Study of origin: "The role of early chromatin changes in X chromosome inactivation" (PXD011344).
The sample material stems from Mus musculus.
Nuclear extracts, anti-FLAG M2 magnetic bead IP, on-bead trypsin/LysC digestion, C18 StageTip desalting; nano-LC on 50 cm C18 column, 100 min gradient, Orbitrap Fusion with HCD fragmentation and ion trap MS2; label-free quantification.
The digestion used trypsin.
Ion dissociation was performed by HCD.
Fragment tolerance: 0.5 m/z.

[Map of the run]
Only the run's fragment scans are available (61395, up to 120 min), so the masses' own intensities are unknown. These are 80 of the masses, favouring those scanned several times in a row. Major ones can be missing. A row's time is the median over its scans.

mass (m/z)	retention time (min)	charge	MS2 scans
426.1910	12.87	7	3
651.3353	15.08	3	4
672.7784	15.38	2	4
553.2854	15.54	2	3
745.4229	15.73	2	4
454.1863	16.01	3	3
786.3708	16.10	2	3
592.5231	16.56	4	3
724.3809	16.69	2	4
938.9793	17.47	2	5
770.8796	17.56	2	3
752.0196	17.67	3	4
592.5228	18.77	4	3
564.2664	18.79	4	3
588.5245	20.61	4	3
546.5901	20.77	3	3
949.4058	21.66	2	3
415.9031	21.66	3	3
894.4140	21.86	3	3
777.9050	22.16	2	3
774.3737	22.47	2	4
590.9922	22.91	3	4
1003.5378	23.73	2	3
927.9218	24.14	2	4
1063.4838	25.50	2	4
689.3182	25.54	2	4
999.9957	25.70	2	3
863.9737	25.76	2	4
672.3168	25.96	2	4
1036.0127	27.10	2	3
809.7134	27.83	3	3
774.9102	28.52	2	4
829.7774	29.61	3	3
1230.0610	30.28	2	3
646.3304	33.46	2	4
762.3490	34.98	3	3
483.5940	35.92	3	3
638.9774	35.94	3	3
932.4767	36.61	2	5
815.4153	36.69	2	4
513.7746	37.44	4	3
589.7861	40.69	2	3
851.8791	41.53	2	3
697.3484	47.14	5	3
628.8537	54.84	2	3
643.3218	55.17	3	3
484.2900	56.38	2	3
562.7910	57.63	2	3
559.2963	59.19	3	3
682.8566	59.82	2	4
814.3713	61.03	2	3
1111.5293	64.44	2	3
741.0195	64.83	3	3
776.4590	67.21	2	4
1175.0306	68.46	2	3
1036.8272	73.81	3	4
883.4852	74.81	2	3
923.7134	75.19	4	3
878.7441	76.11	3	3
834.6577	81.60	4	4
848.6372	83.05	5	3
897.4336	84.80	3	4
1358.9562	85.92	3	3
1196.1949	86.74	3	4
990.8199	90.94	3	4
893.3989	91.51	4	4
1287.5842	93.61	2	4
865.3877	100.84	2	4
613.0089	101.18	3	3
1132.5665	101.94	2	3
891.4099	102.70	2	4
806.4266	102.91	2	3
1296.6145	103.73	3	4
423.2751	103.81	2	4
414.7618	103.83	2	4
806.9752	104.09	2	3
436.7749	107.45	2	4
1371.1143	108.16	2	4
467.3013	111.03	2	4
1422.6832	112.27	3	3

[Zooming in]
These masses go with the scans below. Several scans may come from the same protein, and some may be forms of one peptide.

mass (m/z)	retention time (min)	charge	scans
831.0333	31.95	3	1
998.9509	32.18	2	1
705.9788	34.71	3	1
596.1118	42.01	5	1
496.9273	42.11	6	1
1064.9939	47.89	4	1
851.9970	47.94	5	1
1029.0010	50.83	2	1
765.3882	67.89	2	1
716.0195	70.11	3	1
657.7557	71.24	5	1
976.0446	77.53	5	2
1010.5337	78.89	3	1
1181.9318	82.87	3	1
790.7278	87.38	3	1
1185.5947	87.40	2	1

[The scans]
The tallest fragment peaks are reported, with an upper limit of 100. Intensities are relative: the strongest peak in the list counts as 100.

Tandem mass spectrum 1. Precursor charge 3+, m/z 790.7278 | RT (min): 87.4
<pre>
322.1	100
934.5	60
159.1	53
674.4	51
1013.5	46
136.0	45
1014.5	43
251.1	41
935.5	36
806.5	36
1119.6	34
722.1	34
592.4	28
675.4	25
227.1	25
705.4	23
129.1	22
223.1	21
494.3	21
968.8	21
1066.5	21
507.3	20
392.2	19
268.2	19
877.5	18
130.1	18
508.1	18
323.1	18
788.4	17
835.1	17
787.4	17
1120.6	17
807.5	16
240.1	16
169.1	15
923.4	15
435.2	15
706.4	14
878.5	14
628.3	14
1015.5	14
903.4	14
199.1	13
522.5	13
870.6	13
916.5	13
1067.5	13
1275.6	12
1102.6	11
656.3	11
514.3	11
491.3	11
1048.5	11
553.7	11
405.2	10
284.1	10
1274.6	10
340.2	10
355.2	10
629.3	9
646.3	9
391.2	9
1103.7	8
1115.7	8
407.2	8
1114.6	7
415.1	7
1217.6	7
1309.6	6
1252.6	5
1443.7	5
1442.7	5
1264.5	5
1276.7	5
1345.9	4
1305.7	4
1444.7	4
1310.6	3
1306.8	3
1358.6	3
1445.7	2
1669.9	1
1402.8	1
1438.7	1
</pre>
Putative peptide: SYALPVAPEPAGCTPELPGEMIK, 99%
Source protein: Ribonuclease 3 (Drosha, Q5HZJ0)
Fragment matches: 322.1 = b3; 674.4 = y6; 1013.5 = y9; 136.0 = imm(Y); 251.1 = b2; 722.1 = y14++; 675.4 = y6 iso1; 129.1 = y1-H2O; 223.1 = a2; 968.8 = y19++; 507.3 = y9++; 835.1 = y16++; 787.4 = y7; 435.2 = b4; 870.6 = y17++; 916.5 = y8; 656.3 = y6-H2O; 514.3 = b5-H2O; 1274.6 = y12; 391.2 = y3; 407.2 = a4; 1114.6 = y10; 1217.6 = y11; 1443.7 = y14 iso1; 1442.7 = y14; 1345.9 = y13

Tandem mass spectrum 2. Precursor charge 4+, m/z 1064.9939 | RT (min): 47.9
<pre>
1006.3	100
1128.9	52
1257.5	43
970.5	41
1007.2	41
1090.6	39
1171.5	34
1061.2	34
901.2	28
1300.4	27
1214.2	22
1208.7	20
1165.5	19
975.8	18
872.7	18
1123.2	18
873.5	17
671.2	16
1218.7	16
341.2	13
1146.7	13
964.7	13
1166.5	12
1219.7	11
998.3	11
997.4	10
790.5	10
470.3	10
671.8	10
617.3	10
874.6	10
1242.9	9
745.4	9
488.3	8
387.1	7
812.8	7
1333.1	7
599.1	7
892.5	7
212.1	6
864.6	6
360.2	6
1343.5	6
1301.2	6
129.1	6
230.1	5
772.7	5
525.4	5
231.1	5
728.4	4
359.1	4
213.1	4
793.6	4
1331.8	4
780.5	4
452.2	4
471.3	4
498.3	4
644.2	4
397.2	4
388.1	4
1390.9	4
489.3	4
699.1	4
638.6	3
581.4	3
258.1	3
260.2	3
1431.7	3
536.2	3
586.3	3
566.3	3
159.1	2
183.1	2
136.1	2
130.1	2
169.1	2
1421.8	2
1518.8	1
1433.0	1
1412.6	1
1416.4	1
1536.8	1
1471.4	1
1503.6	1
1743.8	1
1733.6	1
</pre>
Putative peptide: GATEEEQQDSGSEPRGDEDDIPLGPQSNVSLLDQHQHLK via the M+1 peak, 50% or GATEEEQQDSGSEPRGDEDDIPLGPQ[+0.9840]SNVSLLDQHQHLK, 10% or GATEEEQQ[+0.9840]DSGSEPRGDEDDIPLGPQSNVSLLDQHQHLK, 10% or GATEEEQQDSGSEPR[+0.9840]GDEDDIPLGPQSNVSLLDQHQHLK, 5%
Source protein: Probable ATP-dependent RNA helicase DDX41 (Ddx41, Q91VN6), if the peptide is right
Fragment matches (first sequence): 1006.3 = y18++; 1128.9 = y31+++; 1257.5 = b24++; 970.5 = y26+++ or b9-H2O; 1090.6 = y30+++; 1171.5 = y32+++; 901.2 = y16++; 1214.2 = y33+++; 1165.5 = y32-H2O+++; 872.7 = y15++; 1218.7 = y10; 341.2 = b4-H2O; 790.5 = y6; 470.3 = b5-H2O; 617.3 = b6; 745.4 = b7; 488.3 = b5; 212.1 = b3-H2O; 129.1 = b2; 230.1 = b3; 525.4 = y4; 728.4 = b7-NH3; 359.1 = b4; 471.3 = b5-H2O iso1; 397.2 = y3; 489.3 = b5 iso1; 260.2 = y2

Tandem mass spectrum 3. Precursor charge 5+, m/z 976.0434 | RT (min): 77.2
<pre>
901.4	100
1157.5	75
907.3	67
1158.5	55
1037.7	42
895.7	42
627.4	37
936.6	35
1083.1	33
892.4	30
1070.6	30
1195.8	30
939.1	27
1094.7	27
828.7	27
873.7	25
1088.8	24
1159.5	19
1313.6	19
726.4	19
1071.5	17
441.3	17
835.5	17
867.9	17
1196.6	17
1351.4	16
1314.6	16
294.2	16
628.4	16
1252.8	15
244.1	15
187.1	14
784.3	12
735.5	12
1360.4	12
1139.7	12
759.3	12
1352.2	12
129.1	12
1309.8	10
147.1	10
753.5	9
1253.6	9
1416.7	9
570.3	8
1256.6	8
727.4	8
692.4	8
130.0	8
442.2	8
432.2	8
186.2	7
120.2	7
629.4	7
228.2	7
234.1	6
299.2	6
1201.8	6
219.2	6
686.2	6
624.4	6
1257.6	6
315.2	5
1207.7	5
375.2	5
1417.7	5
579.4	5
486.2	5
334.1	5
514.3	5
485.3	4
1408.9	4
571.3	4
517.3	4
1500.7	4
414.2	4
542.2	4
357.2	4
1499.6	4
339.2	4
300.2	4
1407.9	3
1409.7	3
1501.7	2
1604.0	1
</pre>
Putative peptide: unassigned

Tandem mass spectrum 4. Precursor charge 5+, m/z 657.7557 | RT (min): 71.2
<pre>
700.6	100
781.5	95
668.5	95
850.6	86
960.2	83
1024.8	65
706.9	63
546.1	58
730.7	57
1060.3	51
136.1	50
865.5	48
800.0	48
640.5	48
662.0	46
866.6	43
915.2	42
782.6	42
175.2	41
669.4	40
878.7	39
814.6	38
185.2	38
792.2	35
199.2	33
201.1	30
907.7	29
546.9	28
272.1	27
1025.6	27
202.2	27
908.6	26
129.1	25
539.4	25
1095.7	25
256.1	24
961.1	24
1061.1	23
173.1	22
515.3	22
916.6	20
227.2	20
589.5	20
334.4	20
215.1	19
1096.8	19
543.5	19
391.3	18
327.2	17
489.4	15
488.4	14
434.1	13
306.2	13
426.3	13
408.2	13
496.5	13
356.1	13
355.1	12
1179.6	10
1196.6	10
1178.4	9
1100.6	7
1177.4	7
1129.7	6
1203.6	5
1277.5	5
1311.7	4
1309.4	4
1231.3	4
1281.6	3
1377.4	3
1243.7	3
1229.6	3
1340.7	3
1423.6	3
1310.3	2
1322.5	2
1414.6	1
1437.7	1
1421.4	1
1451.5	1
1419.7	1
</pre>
Putative peptide: VRGLIEIISNAAEYENIPIRHHEDNLLR, 99%
Source protein: U5 small nuclear ribonucleoprotein 200 kDa helicase (Snrnp200, Q6P4T2)
Fragment matches: 700.6 = y11++; 781.5 = b7; 668.5 = b6; 960.2 = y15++; 1024.8 = y16++; 730.7 = y18+++; 1060.3 = y17++; 136.1 = imm(Y); 640.5 = y15+++ or a6; 782.6 = b7 iso1; 175.2 = y1; 669.4 = b6 iso1; 878.7 = y14++; 201.1 = y3++; 539.4 = b5; 1095.7 = b10 or y18++; 256.1 = b2; 515.3 = y4; 391.3 = b7++; 426.3 = b4; 408.2 = b4-H2O; 1309.4 = y22++; 1243.7 = y21-H2O++

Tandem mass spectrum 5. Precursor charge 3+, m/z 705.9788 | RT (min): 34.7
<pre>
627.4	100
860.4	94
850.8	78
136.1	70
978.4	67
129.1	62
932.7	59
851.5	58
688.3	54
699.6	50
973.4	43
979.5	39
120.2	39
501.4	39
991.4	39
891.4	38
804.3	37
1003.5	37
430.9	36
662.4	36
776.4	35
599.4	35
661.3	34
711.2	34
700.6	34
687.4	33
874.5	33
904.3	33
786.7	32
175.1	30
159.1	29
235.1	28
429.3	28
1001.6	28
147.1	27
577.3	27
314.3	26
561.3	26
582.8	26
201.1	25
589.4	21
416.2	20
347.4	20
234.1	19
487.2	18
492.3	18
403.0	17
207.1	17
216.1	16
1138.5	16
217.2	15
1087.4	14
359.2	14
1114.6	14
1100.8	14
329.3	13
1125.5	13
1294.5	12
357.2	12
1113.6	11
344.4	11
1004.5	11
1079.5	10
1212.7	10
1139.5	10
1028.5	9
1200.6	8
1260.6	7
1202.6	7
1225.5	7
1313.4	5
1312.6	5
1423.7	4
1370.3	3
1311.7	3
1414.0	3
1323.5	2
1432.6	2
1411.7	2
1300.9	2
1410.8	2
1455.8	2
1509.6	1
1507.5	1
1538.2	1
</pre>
Putative peptide: KDSEEGEESFSSVQDDLSK, 99%
Source protein: Replication factor C subunit 1 (Rfc1, P35601)
Fragment matches: 978.4 = y9; 129.1 = y1-H2O; 979.5 = y9 iso1; 120.2 = imm(F); 991.4 = b9; 891.4 = y8; 804.3 = y7; 904.3 = b8; 147.1 = y1; 577.3 = y5; 589.4 = b5; 347.4 = y3; 234.1 = y2; 487.2 = b9-H2O++; 403.0 = y7++; 216.1 = a2 or y2-H2O; 1138.5 = b10; 329.3 = y3-H2O; 1125.5 = y10; 1294.5 = b12-H2O; 1212.7 = y11; 1139.5 = b10 iso1; 1225.5 = b11; 1312.6 = b12; 1323.5 = y12-H2O; 1411.7 = b13

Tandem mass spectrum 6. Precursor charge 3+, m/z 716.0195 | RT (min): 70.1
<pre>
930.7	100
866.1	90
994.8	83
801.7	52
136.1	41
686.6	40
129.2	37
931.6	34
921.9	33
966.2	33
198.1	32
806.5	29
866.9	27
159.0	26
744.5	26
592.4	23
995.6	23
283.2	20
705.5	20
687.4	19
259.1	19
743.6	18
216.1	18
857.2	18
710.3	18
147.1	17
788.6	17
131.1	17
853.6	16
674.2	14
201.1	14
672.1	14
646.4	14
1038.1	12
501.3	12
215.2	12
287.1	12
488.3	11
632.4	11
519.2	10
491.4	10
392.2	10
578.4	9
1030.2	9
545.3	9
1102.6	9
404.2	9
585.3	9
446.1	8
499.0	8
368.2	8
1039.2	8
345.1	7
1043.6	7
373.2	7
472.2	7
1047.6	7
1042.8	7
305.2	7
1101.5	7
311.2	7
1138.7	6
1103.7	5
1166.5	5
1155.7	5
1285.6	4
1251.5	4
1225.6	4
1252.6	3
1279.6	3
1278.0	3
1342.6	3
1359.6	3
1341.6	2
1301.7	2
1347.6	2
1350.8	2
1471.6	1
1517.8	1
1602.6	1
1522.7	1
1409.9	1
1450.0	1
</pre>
Putative peptide: ASGAEEDDSELQRAWGALIK, 99%
Source protein: Nuclear cap-binding protein subunit 3 (Ncbp3, Q8BZR9)
Fragment matches: 930.7 = y16++; 866.1 = y15++; 994.8 = y18++; 801.7 = y14++; 686.6 = y12++; 129.2 = y1-H2O; 966.2 = y17++; 198.1 = b3-H2O; 259.1 = a4; 216.1 = b3; 710.3 = precursor-H2O+++; 147.1 = y1; 131.1 = a2; 1038.1 = y19++; 501.3 = y5; 287.1 = b4; 578.4 = y10++; 545.3 = b6; 373.2 = y3; 1042.8 = y9; 1138.7 = y10-NH3; 1155.7 = y10

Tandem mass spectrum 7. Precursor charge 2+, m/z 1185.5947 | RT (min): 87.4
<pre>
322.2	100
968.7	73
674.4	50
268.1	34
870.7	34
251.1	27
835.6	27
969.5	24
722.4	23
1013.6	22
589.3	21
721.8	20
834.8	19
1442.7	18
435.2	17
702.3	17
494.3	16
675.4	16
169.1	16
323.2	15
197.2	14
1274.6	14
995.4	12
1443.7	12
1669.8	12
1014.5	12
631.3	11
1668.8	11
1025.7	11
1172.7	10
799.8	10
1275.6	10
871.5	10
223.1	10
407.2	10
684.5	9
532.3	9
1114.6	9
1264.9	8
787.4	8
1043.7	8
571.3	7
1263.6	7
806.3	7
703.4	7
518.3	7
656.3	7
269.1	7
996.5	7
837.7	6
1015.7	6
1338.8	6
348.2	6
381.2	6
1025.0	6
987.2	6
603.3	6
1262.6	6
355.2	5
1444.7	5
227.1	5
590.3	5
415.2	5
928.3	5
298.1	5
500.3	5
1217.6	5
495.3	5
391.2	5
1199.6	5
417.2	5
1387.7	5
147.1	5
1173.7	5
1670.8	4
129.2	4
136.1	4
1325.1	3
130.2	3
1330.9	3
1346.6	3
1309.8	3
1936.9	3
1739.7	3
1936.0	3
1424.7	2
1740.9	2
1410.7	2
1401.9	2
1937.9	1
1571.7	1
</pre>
Same neutral mass as scan 1, at another charge and at about the same time. Recurring here: scan 1's y10, y11, y12, y14, y14++, y16++, y17++ and y19++.
Putative peptide: SYALPVAPEPAGCTPELPGEMIK, 99%
Source protein: Ribonuclease 3 (Drosha, Q5HZJ0)
Fragment matches: 322.2 = b3; 968.7 = y19++; 674.4 = y6; 870.7 = y17++; 251.1 = b2; 1013.6 = y9; 721.8 = y14++; 834.8 = y16++; 1442.7 = y14; 435.2 = b4; 702.3 = b7; 675.4 = y6 iso1; 1274.6 = y12; 995.4 = y9-H2O; 1443.7 = y14 iso1; 1669.8 = y16 iso1; 1014.5 = y9 iso1; 631.3 = b6; 1668.8 = y16; 1275.6 = y12 iso1; 223.1 = a2; 407.2 = a4; 684.5 = b7-H2O; 532.3 = b5; 1114.6 = y10; 787.4 = y7; 703.4 = b7 iso1; 656.3 = y6-H2O; 1025.0 = y20++; 603.3 = a6; 928.3 = b9; 1217.6 = y11; 391.2 = y3; 1199.6 = y11-H2O; 417.2 = b4-H2O; 147.1 = y1; 129.2 = y1-H2O; 136.1 = imm(Y); 1936.9 = y19 iso1; 1739.7 = y17; 1936.0 = y19; 1424.7 = y14-H2O; 1740.9 = y17 iso1; 1571.7 = y15

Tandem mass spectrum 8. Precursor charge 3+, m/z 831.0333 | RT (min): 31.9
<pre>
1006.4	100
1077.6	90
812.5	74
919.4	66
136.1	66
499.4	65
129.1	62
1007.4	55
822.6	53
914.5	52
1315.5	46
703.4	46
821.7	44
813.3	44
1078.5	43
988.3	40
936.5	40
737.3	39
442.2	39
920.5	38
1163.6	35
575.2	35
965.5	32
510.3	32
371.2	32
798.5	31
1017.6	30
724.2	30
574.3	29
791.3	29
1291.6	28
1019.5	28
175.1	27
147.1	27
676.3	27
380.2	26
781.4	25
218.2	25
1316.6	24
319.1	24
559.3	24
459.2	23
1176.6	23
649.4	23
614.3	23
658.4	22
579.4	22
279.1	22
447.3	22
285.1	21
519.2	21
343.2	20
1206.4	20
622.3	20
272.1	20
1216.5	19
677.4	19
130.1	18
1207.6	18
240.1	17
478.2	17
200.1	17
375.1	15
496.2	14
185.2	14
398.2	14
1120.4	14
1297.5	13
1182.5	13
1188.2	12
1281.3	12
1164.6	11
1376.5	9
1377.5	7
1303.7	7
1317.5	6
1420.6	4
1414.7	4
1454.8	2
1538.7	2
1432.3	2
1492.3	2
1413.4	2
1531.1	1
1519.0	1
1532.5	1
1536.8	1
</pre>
Putative peptide: QGSDAYDAQTYDVASSEQQQTAK, 99%
Source protein: Midasin (Mdn1, A2ANY6)
Fragment matches: 1006.4 = y9; 1077.6 = y10; 919.4 = y8; 136.1 = imm(Y); 129.1 = y1-H2O; 1007.4 = y9 iso1; 1315.5 = b12; 703.4 = y6; 1078.5 = y10 iso1; 936.5 = b9; 737.3 = b7; 920.5 = y8 iso1; 575.2 = y5; 791.3 = b8-NH3; 1291.6 = y12; 1019.5 = b10-H2O; 147.1 = y1; 218.2 = y2; 1316.6 = b12 iso1; 319.1 = y3; 459.2 = b5; 1176.6 = y11; 649.4 = b12-H2O++; 658.4 = b12++; 447.3 = y4; 622.3 = b6; 200.1 = y2-H2O; 1297.5 = b12-H2O; 1182.5 = b11-H2O or y22++; 1414.7 = b13; 1454.8 = y13

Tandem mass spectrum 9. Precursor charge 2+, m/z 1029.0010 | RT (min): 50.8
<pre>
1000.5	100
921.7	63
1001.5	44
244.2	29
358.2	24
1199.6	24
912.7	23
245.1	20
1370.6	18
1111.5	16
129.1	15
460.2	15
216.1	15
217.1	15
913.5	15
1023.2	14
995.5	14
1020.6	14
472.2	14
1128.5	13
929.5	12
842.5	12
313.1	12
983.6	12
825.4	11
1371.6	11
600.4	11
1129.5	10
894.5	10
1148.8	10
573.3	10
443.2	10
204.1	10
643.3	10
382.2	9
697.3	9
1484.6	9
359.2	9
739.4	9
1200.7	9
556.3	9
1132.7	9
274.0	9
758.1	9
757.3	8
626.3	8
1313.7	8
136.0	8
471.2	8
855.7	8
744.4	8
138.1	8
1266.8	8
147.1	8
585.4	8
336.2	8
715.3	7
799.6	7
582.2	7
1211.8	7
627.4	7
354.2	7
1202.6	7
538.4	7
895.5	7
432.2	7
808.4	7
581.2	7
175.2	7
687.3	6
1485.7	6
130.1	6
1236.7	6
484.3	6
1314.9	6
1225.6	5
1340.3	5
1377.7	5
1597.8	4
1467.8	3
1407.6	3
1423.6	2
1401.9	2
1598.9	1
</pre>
Putative peptide: TNPFLNGNAQPSTDELNPK, 99%
Source protein: SH3 domain-binding protein 4 (Sh3bp4, Q921I6)
Fragment matches: 1000.5 = y9; 921.7 = y17++; 1001.5 = y9 iso1; 244.2 = y2; 358.2 = y3; 1199.6 = y11; 1370.6 = y13; 1111.5 = y10-NH3; 129.1 = y1-H2O; 460.2 = b4; 216.1 = b2; 1128.5 = y10; 929.5 = b9; 313.1 = b3; 983.6 = y9-NH3; 1371.6 = y13 iso1; 600.4 = y5; 1129.5 = y10 iso1; 573.3 = b5; 443.2 = b4-NH3; 697.3 = y6-H2O; 1484.6 = y14; 1200.7 = y11 iso1; 556.3 = b5-NH3; 1313.7 = y12; 471.2 = y4; 744.4 = b7; 147.1 = y1; 715.3 = y6; 582.2 = y5-H2O; 432.2 = a4; 687.3 = b6; 1485.7 = y14 iso1; 1597.8 = y15; 1467.8 = y14-NH3; 1598.9 = y15 iso1

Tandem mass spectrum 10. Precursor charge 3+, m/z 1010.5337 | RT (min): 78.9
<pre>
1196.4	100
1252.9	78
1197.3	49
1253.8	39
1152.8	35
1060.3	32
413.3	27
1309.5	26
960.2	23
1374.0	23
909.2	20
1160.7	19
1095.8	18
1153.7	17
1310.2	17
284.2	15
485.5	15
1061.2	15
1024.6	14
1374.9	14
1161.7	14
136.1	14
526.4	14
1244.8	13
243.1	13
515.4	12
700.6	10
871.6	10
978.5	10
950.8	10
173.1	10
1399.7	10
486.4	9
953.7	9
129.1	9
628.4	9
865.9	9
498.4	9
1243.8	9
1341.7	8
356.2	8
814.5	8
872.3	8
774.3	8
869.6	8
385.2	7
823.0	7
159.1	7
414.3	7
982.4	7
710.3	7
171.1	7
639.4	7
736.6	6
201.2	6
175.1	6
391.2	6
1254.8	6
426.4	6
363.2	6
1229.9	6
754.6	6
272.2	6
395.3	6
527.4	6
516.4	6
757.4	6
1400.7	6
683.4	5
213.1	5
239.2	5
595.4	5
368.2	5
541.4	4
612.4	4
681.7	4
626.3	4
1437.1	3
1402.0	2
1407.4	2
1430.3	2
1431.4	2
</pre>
Relative to scan 4, the neutral mass is about 255.16 Da lighter. The peaks in common include that scan's y1, y3++, y4, y11++, y15++, y16++, y17++ and y22++. Moved by the same mass: scan 4's b4 to 171.1 (b2 here), b5 to 284.2 (b3 here), b6 to 413.3 (b4 here), b7 to 526.4 (b5 here).
Putative peptide: GLIEIISNAAEYENIPIRHHEDNLLR, 99%
Source protein: U5 small nuclear ribonucleoprotein 200 kDa helicase (Snrnp200, Q6P4T2)
Fragment matches: 1196.4 = y20++; 1252.9 = y21++; 1152.8 = y19++; 1060.3 = y17++; 413.3 = b4; 1309.5 = y22++; 960.2 = y15++; 1374.0 = y23++; 1095.8 = y18++; 284.2 = b3; 1024.6 = y16++; 136.1 = imm(Y); 526.4 = b5; 515.4 = y4; 700.6 = y11++; 1399.7 = y11; 498.4 = y4-NH3 or a5; 1243.8 = y21-H2O++; 869.6 = y14-H2O++; 385.2 = a4; 414.3 = b4 iso1; 982.4 = b10; 171.1 = b2; 639.4 = b6; 201.2 = y3++; 175.1 = y1; 395.3 = b4-H2O; 527.4 = b5 iso1; 516.4 = y4 iso1; 1400.7 = y11 iso1; 595.4 = y9++; 612.4 = y5-H2O; 1430.3 = y24++

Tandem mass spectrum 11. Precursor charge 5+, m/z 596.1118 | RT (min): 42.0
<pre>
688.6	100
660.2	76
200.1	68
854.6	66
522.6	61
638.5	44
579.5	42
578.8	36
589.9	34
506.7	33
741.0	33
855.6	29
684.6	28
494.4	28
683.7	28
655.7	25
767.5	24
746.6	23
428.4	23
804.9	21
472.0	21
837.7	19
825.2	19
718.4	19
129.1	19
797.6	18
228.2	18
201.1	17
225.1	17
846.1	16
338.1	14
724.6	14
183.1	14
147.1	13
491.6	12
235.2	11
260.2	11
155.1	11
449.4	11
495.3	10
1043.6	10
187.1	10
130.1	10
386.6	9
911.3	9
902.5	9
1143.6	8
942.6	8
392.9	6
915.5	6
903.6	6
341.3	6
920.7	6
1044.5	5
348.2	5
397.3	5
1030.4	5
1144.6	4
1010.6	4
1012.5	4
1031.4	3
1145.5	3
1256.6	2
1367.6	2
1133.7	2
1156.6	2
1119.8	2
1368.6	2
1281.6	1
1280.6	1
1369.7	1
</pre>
Putative peptide: NLLSHLQTGRDLEDDIITSHSHPHIK, 99%
Source protein: Midasin (Mdn1, A2ANY6)
Fragment matches: 200.1 = a2; 854.6 = b15++; 522.6 = y9++; 578.8 = y10++; 494.4 = y4; 428.4 = b4 or y7++; 804.9 = y21+++; 472.0 = y8++; 837.7 = y7-H2O; 718.4 = y6; 129.1 = y1-H2O; 228.2 = b2; 724.6 = y19+++; 147.1 = y1; 260.2 = y2; 495.3 = y4 iso1; 1043.6 = y9; 911.3 = b16++; 942.6 = y8; 341.3 = b3; 1044.5 = y9 iso1; 397.3 = y3; 1156.6 = y10

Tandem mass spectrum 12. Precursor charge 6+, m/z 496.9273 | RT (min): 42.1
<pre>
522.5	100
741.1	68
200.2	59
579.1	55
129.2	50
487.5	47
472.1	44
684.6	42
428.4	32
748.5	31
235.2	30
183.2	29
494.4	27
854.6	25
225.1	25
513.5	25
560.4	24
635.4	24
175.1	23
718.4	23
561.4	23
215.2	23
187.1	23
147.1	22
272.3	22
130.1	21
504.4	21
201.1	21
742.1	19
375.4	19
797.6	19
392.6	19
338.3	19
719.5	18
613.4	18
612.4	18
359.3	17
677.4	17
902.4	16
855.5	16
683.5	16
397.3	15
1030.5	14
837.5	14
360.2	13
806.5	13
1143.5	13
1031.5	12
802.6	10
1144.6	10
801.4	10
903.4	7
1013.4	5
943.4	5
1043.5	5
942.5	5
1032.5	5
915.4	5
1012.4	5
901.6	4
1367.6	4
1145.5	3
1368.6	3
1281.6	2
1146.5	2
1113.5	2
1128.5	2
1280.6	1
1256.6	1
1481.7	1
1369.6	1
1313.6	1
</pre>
The same neutral mass as scan 11, at another charge and at about the same time. The peaks in common include scan 11's y3, y4, y6, y8, y8++, y9, y9++ and y10++.
Putative peptide: NLLSHLQTGRDLEDDIITSHSHPHIK, 99%
Source protein: Midasin (Mdn1, A2ANY6)
Fragment matches: 522.5 = y9++; 200.2 = a2; 579.1 = y10++; 129.2 = y1-H2O; 472.1 = y8++; 428.4 = b4 or y7++; 494.4 = y4; 854.6 = b15++; 635.4 = y11++; 718.4 = y6; 147.1 = y1; 613.4 = y5-H2O; 397.3 = y3; 837.5 = y7-H2O; 806.5 = b7; 1043.5 = y9; 942.5 = y8; 1367.6 = y12-NH3; 1368.6 = y12-NH3 iso1; 1281.6 = b23-H2O++

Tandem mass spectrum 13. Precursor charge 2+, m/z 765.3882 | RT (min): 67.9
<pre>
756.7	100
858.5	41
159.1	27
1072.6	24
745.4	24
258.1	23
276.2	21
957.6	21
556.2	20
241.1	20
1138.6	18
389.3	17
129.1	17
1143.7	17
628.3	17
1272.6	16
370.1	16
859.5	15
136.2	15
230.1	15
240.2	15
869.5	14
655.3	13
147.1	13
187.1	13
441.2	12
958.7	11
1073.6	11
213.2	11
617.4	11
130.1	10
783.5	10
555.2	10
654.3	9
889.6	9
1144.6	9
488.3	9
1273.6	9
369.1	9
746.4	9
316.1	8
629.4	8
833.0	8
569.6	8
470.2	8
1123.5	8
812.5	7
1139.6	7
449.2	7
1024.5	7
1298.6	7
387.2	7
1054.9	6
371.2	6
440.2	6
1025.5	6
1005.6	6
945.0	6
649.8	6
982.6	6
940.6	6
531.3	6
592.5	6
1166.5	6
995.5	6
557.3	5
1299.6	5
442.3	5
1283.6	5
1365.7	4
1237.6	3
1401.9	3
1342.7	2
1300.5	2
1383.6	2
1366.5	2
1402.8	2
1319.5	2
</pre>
Putative peptide: QEEADVIQEVLEK, 99%
Source protein: Midasin (Mdn1, A2ANY6)
Fragment matches: 756.7 = precursor-H2O++; 858.5 = y7; 1072.6 = y9; 745.4 = y6; 258.1 = b2; 276.2 = y2; 957.6 = y8; 556.2 = b5-NH3; 241.1 = b2-NH3; 389.3 = y3; 129.1 = y1-H2O; 1143.7 = y10; 1272.6 = y11; 370.1 = b3-NH3; 859.5 = y7 iso1; 230.1 = a2; 240.2 = b2-H2O; 655.3 = b6-NH3; 147.1 = y1; 441.2 = b4-NH3; 958.7 = y8 iso1; 1073.6 = y9 iso1; 617.4 = y5; 555.2 = b5-H2O; 654.3 = b6-H2O; 1144.6 = y10 iso1; 488.3 = y4; 1273.6 = y11 iso1; 369.1 = b3-H2O; 746.4 = y6 iso1; 1123.5 = b10-H2O; 1024.5 = b9-H2O; 387.2 = b3; 440.2 = b4-H2O; 940.6 = y8-NH3; 557.3 = b5-NH3 iso1; 1365.7 = b12-H2O; 1237.6 = b11-NH3; 1401.9 = y12; 1383.6 = b12; 1402.8 = y12 iso1

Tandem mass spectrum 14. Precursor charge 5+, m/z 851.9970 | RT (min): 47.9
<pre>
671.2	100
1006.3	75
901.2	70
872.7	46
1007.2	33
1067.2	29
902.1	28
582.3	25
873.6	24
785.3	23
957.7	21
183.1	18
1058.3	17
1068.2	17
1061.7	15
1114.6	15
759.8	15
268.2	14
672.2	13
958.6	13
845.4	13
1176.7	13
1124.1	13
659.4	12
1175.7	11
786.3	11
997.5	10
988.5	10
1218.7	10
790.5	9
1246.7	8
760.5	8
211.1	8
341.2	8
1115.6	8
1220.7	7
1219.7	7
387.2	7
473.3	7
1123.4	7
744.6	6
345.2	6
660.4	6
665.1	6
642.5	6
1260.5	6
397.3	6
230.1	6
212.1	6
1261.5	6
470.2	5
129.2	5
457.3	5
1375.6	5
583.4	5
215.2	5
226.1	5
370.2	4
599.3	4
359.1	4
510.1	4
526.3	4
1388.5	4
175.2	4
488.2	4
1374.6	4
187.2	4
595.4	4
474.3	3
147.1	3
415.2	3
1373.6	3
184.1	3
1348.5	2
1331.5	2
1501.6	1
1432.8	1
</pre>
Putative peptide: GATEEEQQDSGSEPRGDEDDIPLGPQSNVSLLDQHQHLK, 99%
Source protein: Probable ATP-dependent RNA helicase DDX41 (Ddx41, Q91VN6)
Fragment matches: 1006.3 = y18++; 901.2 = y16++; 872.7 = y15++; 1067.2 = b20++; 957.7 = y17++; 759.8 = y13++; 845.4 = a8; 659.4 = y11++; 988.5 = b9; 1218.7 = y10; 790.5 = y6; 341.2 = b4-H2O; 1123.4 = b21++; 397.3 = y3; 230.1 = b3; 470.2 = b5-H2O; 599.3 = b6-H2O; 359.1 = b4; 488.2 = b5; 147.1 = y1; 1348.5 = b13; 1331.5 = b13-NH3

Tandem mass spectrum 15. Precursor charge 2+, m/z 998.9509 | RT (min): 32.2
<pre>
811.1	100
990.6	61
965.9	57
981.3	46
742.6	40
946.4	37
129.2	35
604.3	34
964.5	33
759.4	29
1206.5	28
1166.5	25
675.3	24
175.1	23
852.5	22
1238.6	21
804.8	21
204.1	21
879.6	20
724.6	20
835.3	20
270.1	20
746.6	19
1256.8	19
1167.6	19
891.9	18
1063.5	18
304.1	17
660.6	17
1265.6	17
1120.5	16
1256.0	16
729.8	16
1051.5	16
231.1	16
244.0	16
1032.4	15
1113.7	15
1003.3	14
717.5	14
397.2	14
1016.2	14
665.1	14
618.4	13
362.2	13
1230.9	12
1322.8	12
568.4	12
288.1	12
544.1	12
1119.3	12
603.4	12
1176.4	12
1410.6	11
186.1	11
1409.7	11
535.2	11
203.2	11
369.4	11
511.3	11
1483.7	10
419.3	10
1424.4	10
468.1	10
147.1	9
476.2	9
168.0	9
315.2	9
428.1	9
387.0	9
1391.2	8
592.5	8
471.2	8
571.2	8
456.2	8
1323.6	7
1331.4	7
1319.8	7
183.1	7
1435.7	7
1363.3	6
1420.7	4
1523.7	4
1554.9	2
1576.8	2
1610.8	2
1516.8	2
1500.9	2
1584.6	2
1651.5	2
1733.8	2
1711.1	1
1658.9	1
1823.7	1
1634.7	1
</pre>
Putative peptide: SSIVSNGSVDSMSAAGQDER, 99%
Source protein: Rap guanine nucleotide exchange factor (GEF) 6 (Rapgef6, Q5NCJ1)
Fragment matches: 946.4 = b10; 604.3 = y5; 964.5 = y9; 1166.5 = y11; 675.3 = y6; 175.1 = b2 or y1; 270.1 = b3-H2O; 1167.6 = y11 iso1; 304.1 = y2; 1265.6 = y12; 1051.5 = y10; 1322.8 = b14; 288.1 = b3; 1410.6 = y14 iso1; 1409.7 = y14; 419.3 = y3; 147.1 = a2; 571.2 = b6-NH3; 456.2 = b5-H2O; 1323.6 = b14 iso1; 1523.7 = y15; 1610.8 = y16

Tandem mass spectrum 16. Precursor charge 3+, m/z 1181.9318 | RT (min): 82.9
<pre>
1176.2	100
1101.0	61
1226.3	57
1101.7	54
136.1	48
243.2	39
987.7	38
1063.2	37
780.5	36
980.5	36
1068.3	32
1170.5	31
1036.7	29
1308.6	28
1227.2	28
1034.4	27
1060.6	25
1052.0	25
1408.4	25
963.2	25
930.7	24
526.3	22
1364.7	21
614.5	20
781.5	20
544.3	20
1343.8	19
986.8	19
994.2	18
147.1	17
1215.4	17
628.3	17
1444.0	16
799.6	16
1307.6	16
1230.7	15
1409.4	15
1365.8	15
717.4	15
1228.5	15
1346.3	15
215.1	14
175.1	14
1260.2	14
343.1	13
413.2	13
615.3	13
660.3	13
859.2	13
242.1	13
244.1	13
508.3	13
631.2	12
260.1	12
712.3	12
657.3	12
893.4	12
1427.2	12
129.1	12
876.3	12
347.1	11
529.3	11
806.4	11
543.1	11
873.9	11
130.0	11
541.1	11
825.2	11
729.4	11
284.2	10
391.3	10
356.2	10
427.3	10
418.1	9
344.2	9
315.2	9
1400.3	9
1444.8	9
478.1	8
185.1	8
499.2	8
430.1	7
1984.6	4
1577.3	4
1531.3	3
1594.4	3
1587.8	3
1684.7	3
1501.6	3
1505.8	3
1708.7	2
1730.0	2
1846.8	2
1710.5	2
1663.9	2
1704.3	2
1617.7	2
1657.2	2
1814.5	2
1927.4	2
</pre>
Putative peptide: IEISTIASNYHLEVNPSDAGNSDRVVIQEMLK via the M+1 peak, 75%
Source protein: Replication factor C subunit 3 (Rfc3, Q8R323), if the peptide is right
Fragment matches: 1101.0 = y20++ or y30+++; 1226.3 = y22++; 136.1 = imm(Y); 243.2 = b2; 1063.2 = y29+++; 780.5 = y14++; 1036.7 = y19++; 1034.4 = y28+++; 1408.4 = y25++; 963.2 = y26+++; 526.3 = b5-H2O; 1364.7 = y24++; 544.3 = b5; 147.1 = y1; 1444.0 = y26++; 1307.6 = y23++; 1230.7 = y10; 215.1 = a2; 242.1 = y2-H2O; 631.2 = y5-NH3; 260.1 = y2; 657.3 = b6; 129.1 = y1-H2O; 391.3 = y3; 356.2 = b3; 1594.4 = y29++; 1684.7 = b15

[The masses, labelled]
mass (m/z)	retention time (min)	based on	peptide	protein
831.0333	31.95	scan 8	QGSDAYDAQTYDVASSEQQQTAK	Mdn1
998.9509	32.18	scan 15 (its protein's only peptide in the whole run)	SSIVSNGSVDSMSAAGQDER	Rapgef6 (rests on one peptide)
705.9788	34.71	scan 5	KDSEEGEESFSSVQDDLSK	Rfc1
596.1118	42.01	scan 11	NLLSHLQTGRDLEDDIITSHSHPHIK	Mdn1
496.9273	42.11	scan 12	NLLSHLQTGRDLEDDIITSHSHPHIK	Mdn1
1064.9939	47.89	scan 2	GATEEEQQDSGSEPRGDEDDIPLGPQSNVSLLDQHQHLK via the M+1 peak (uncertain)	Ddx41, if the peptide is right
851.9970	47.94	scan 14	GATEEEQQDSGSEPRGDEDDIPLGPQSNVSLLDQHQHLK	Ddx41
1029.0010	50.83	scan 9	TNPFLNGNAQPSTDELNPK	Sh3bp4
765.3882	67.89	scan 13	QEEADVIQEVLEK	Mdn1
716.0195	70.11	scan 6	ASGAEEDDSELQRAWGALIK	Ncbp3
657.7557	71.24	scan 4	VRGLIEIISNAAEYENIPIRHHEDNLLR	Snrnp200
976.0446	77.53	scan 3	unknown	-
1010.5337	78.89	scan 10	GLIEIISNAAEYENIPIRHHEDNLLR	Snrnp200
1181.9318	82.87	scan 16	IEISTIASNYHLEVNPSDAGNSDRVVIQEMLK via the M+1 peak (uncertain)	Rfc3, if the peptide is right
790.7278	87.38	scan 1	SYALPVAPEPAGCTPELPGEMIK	Drosha
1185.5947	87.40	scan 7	SYALPVAPEPAGCTPELPGEMIK	Drosha

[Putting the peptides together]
- Scans 4 and 10: 2 peptides of U5 small nuclear ribonucleoprotein 200 kDa helicase (Snrnp200, Q6P4T2). These scans cover residues 1842-1869 of its 2136 residues.
- Scans 8, 11, 12 and 13: 3 peptides of Midasin (Mdn1, A2ANY6). These scans cover residues 1309-1321, 3261-3286 and 5147-5169 of its 5589 residues.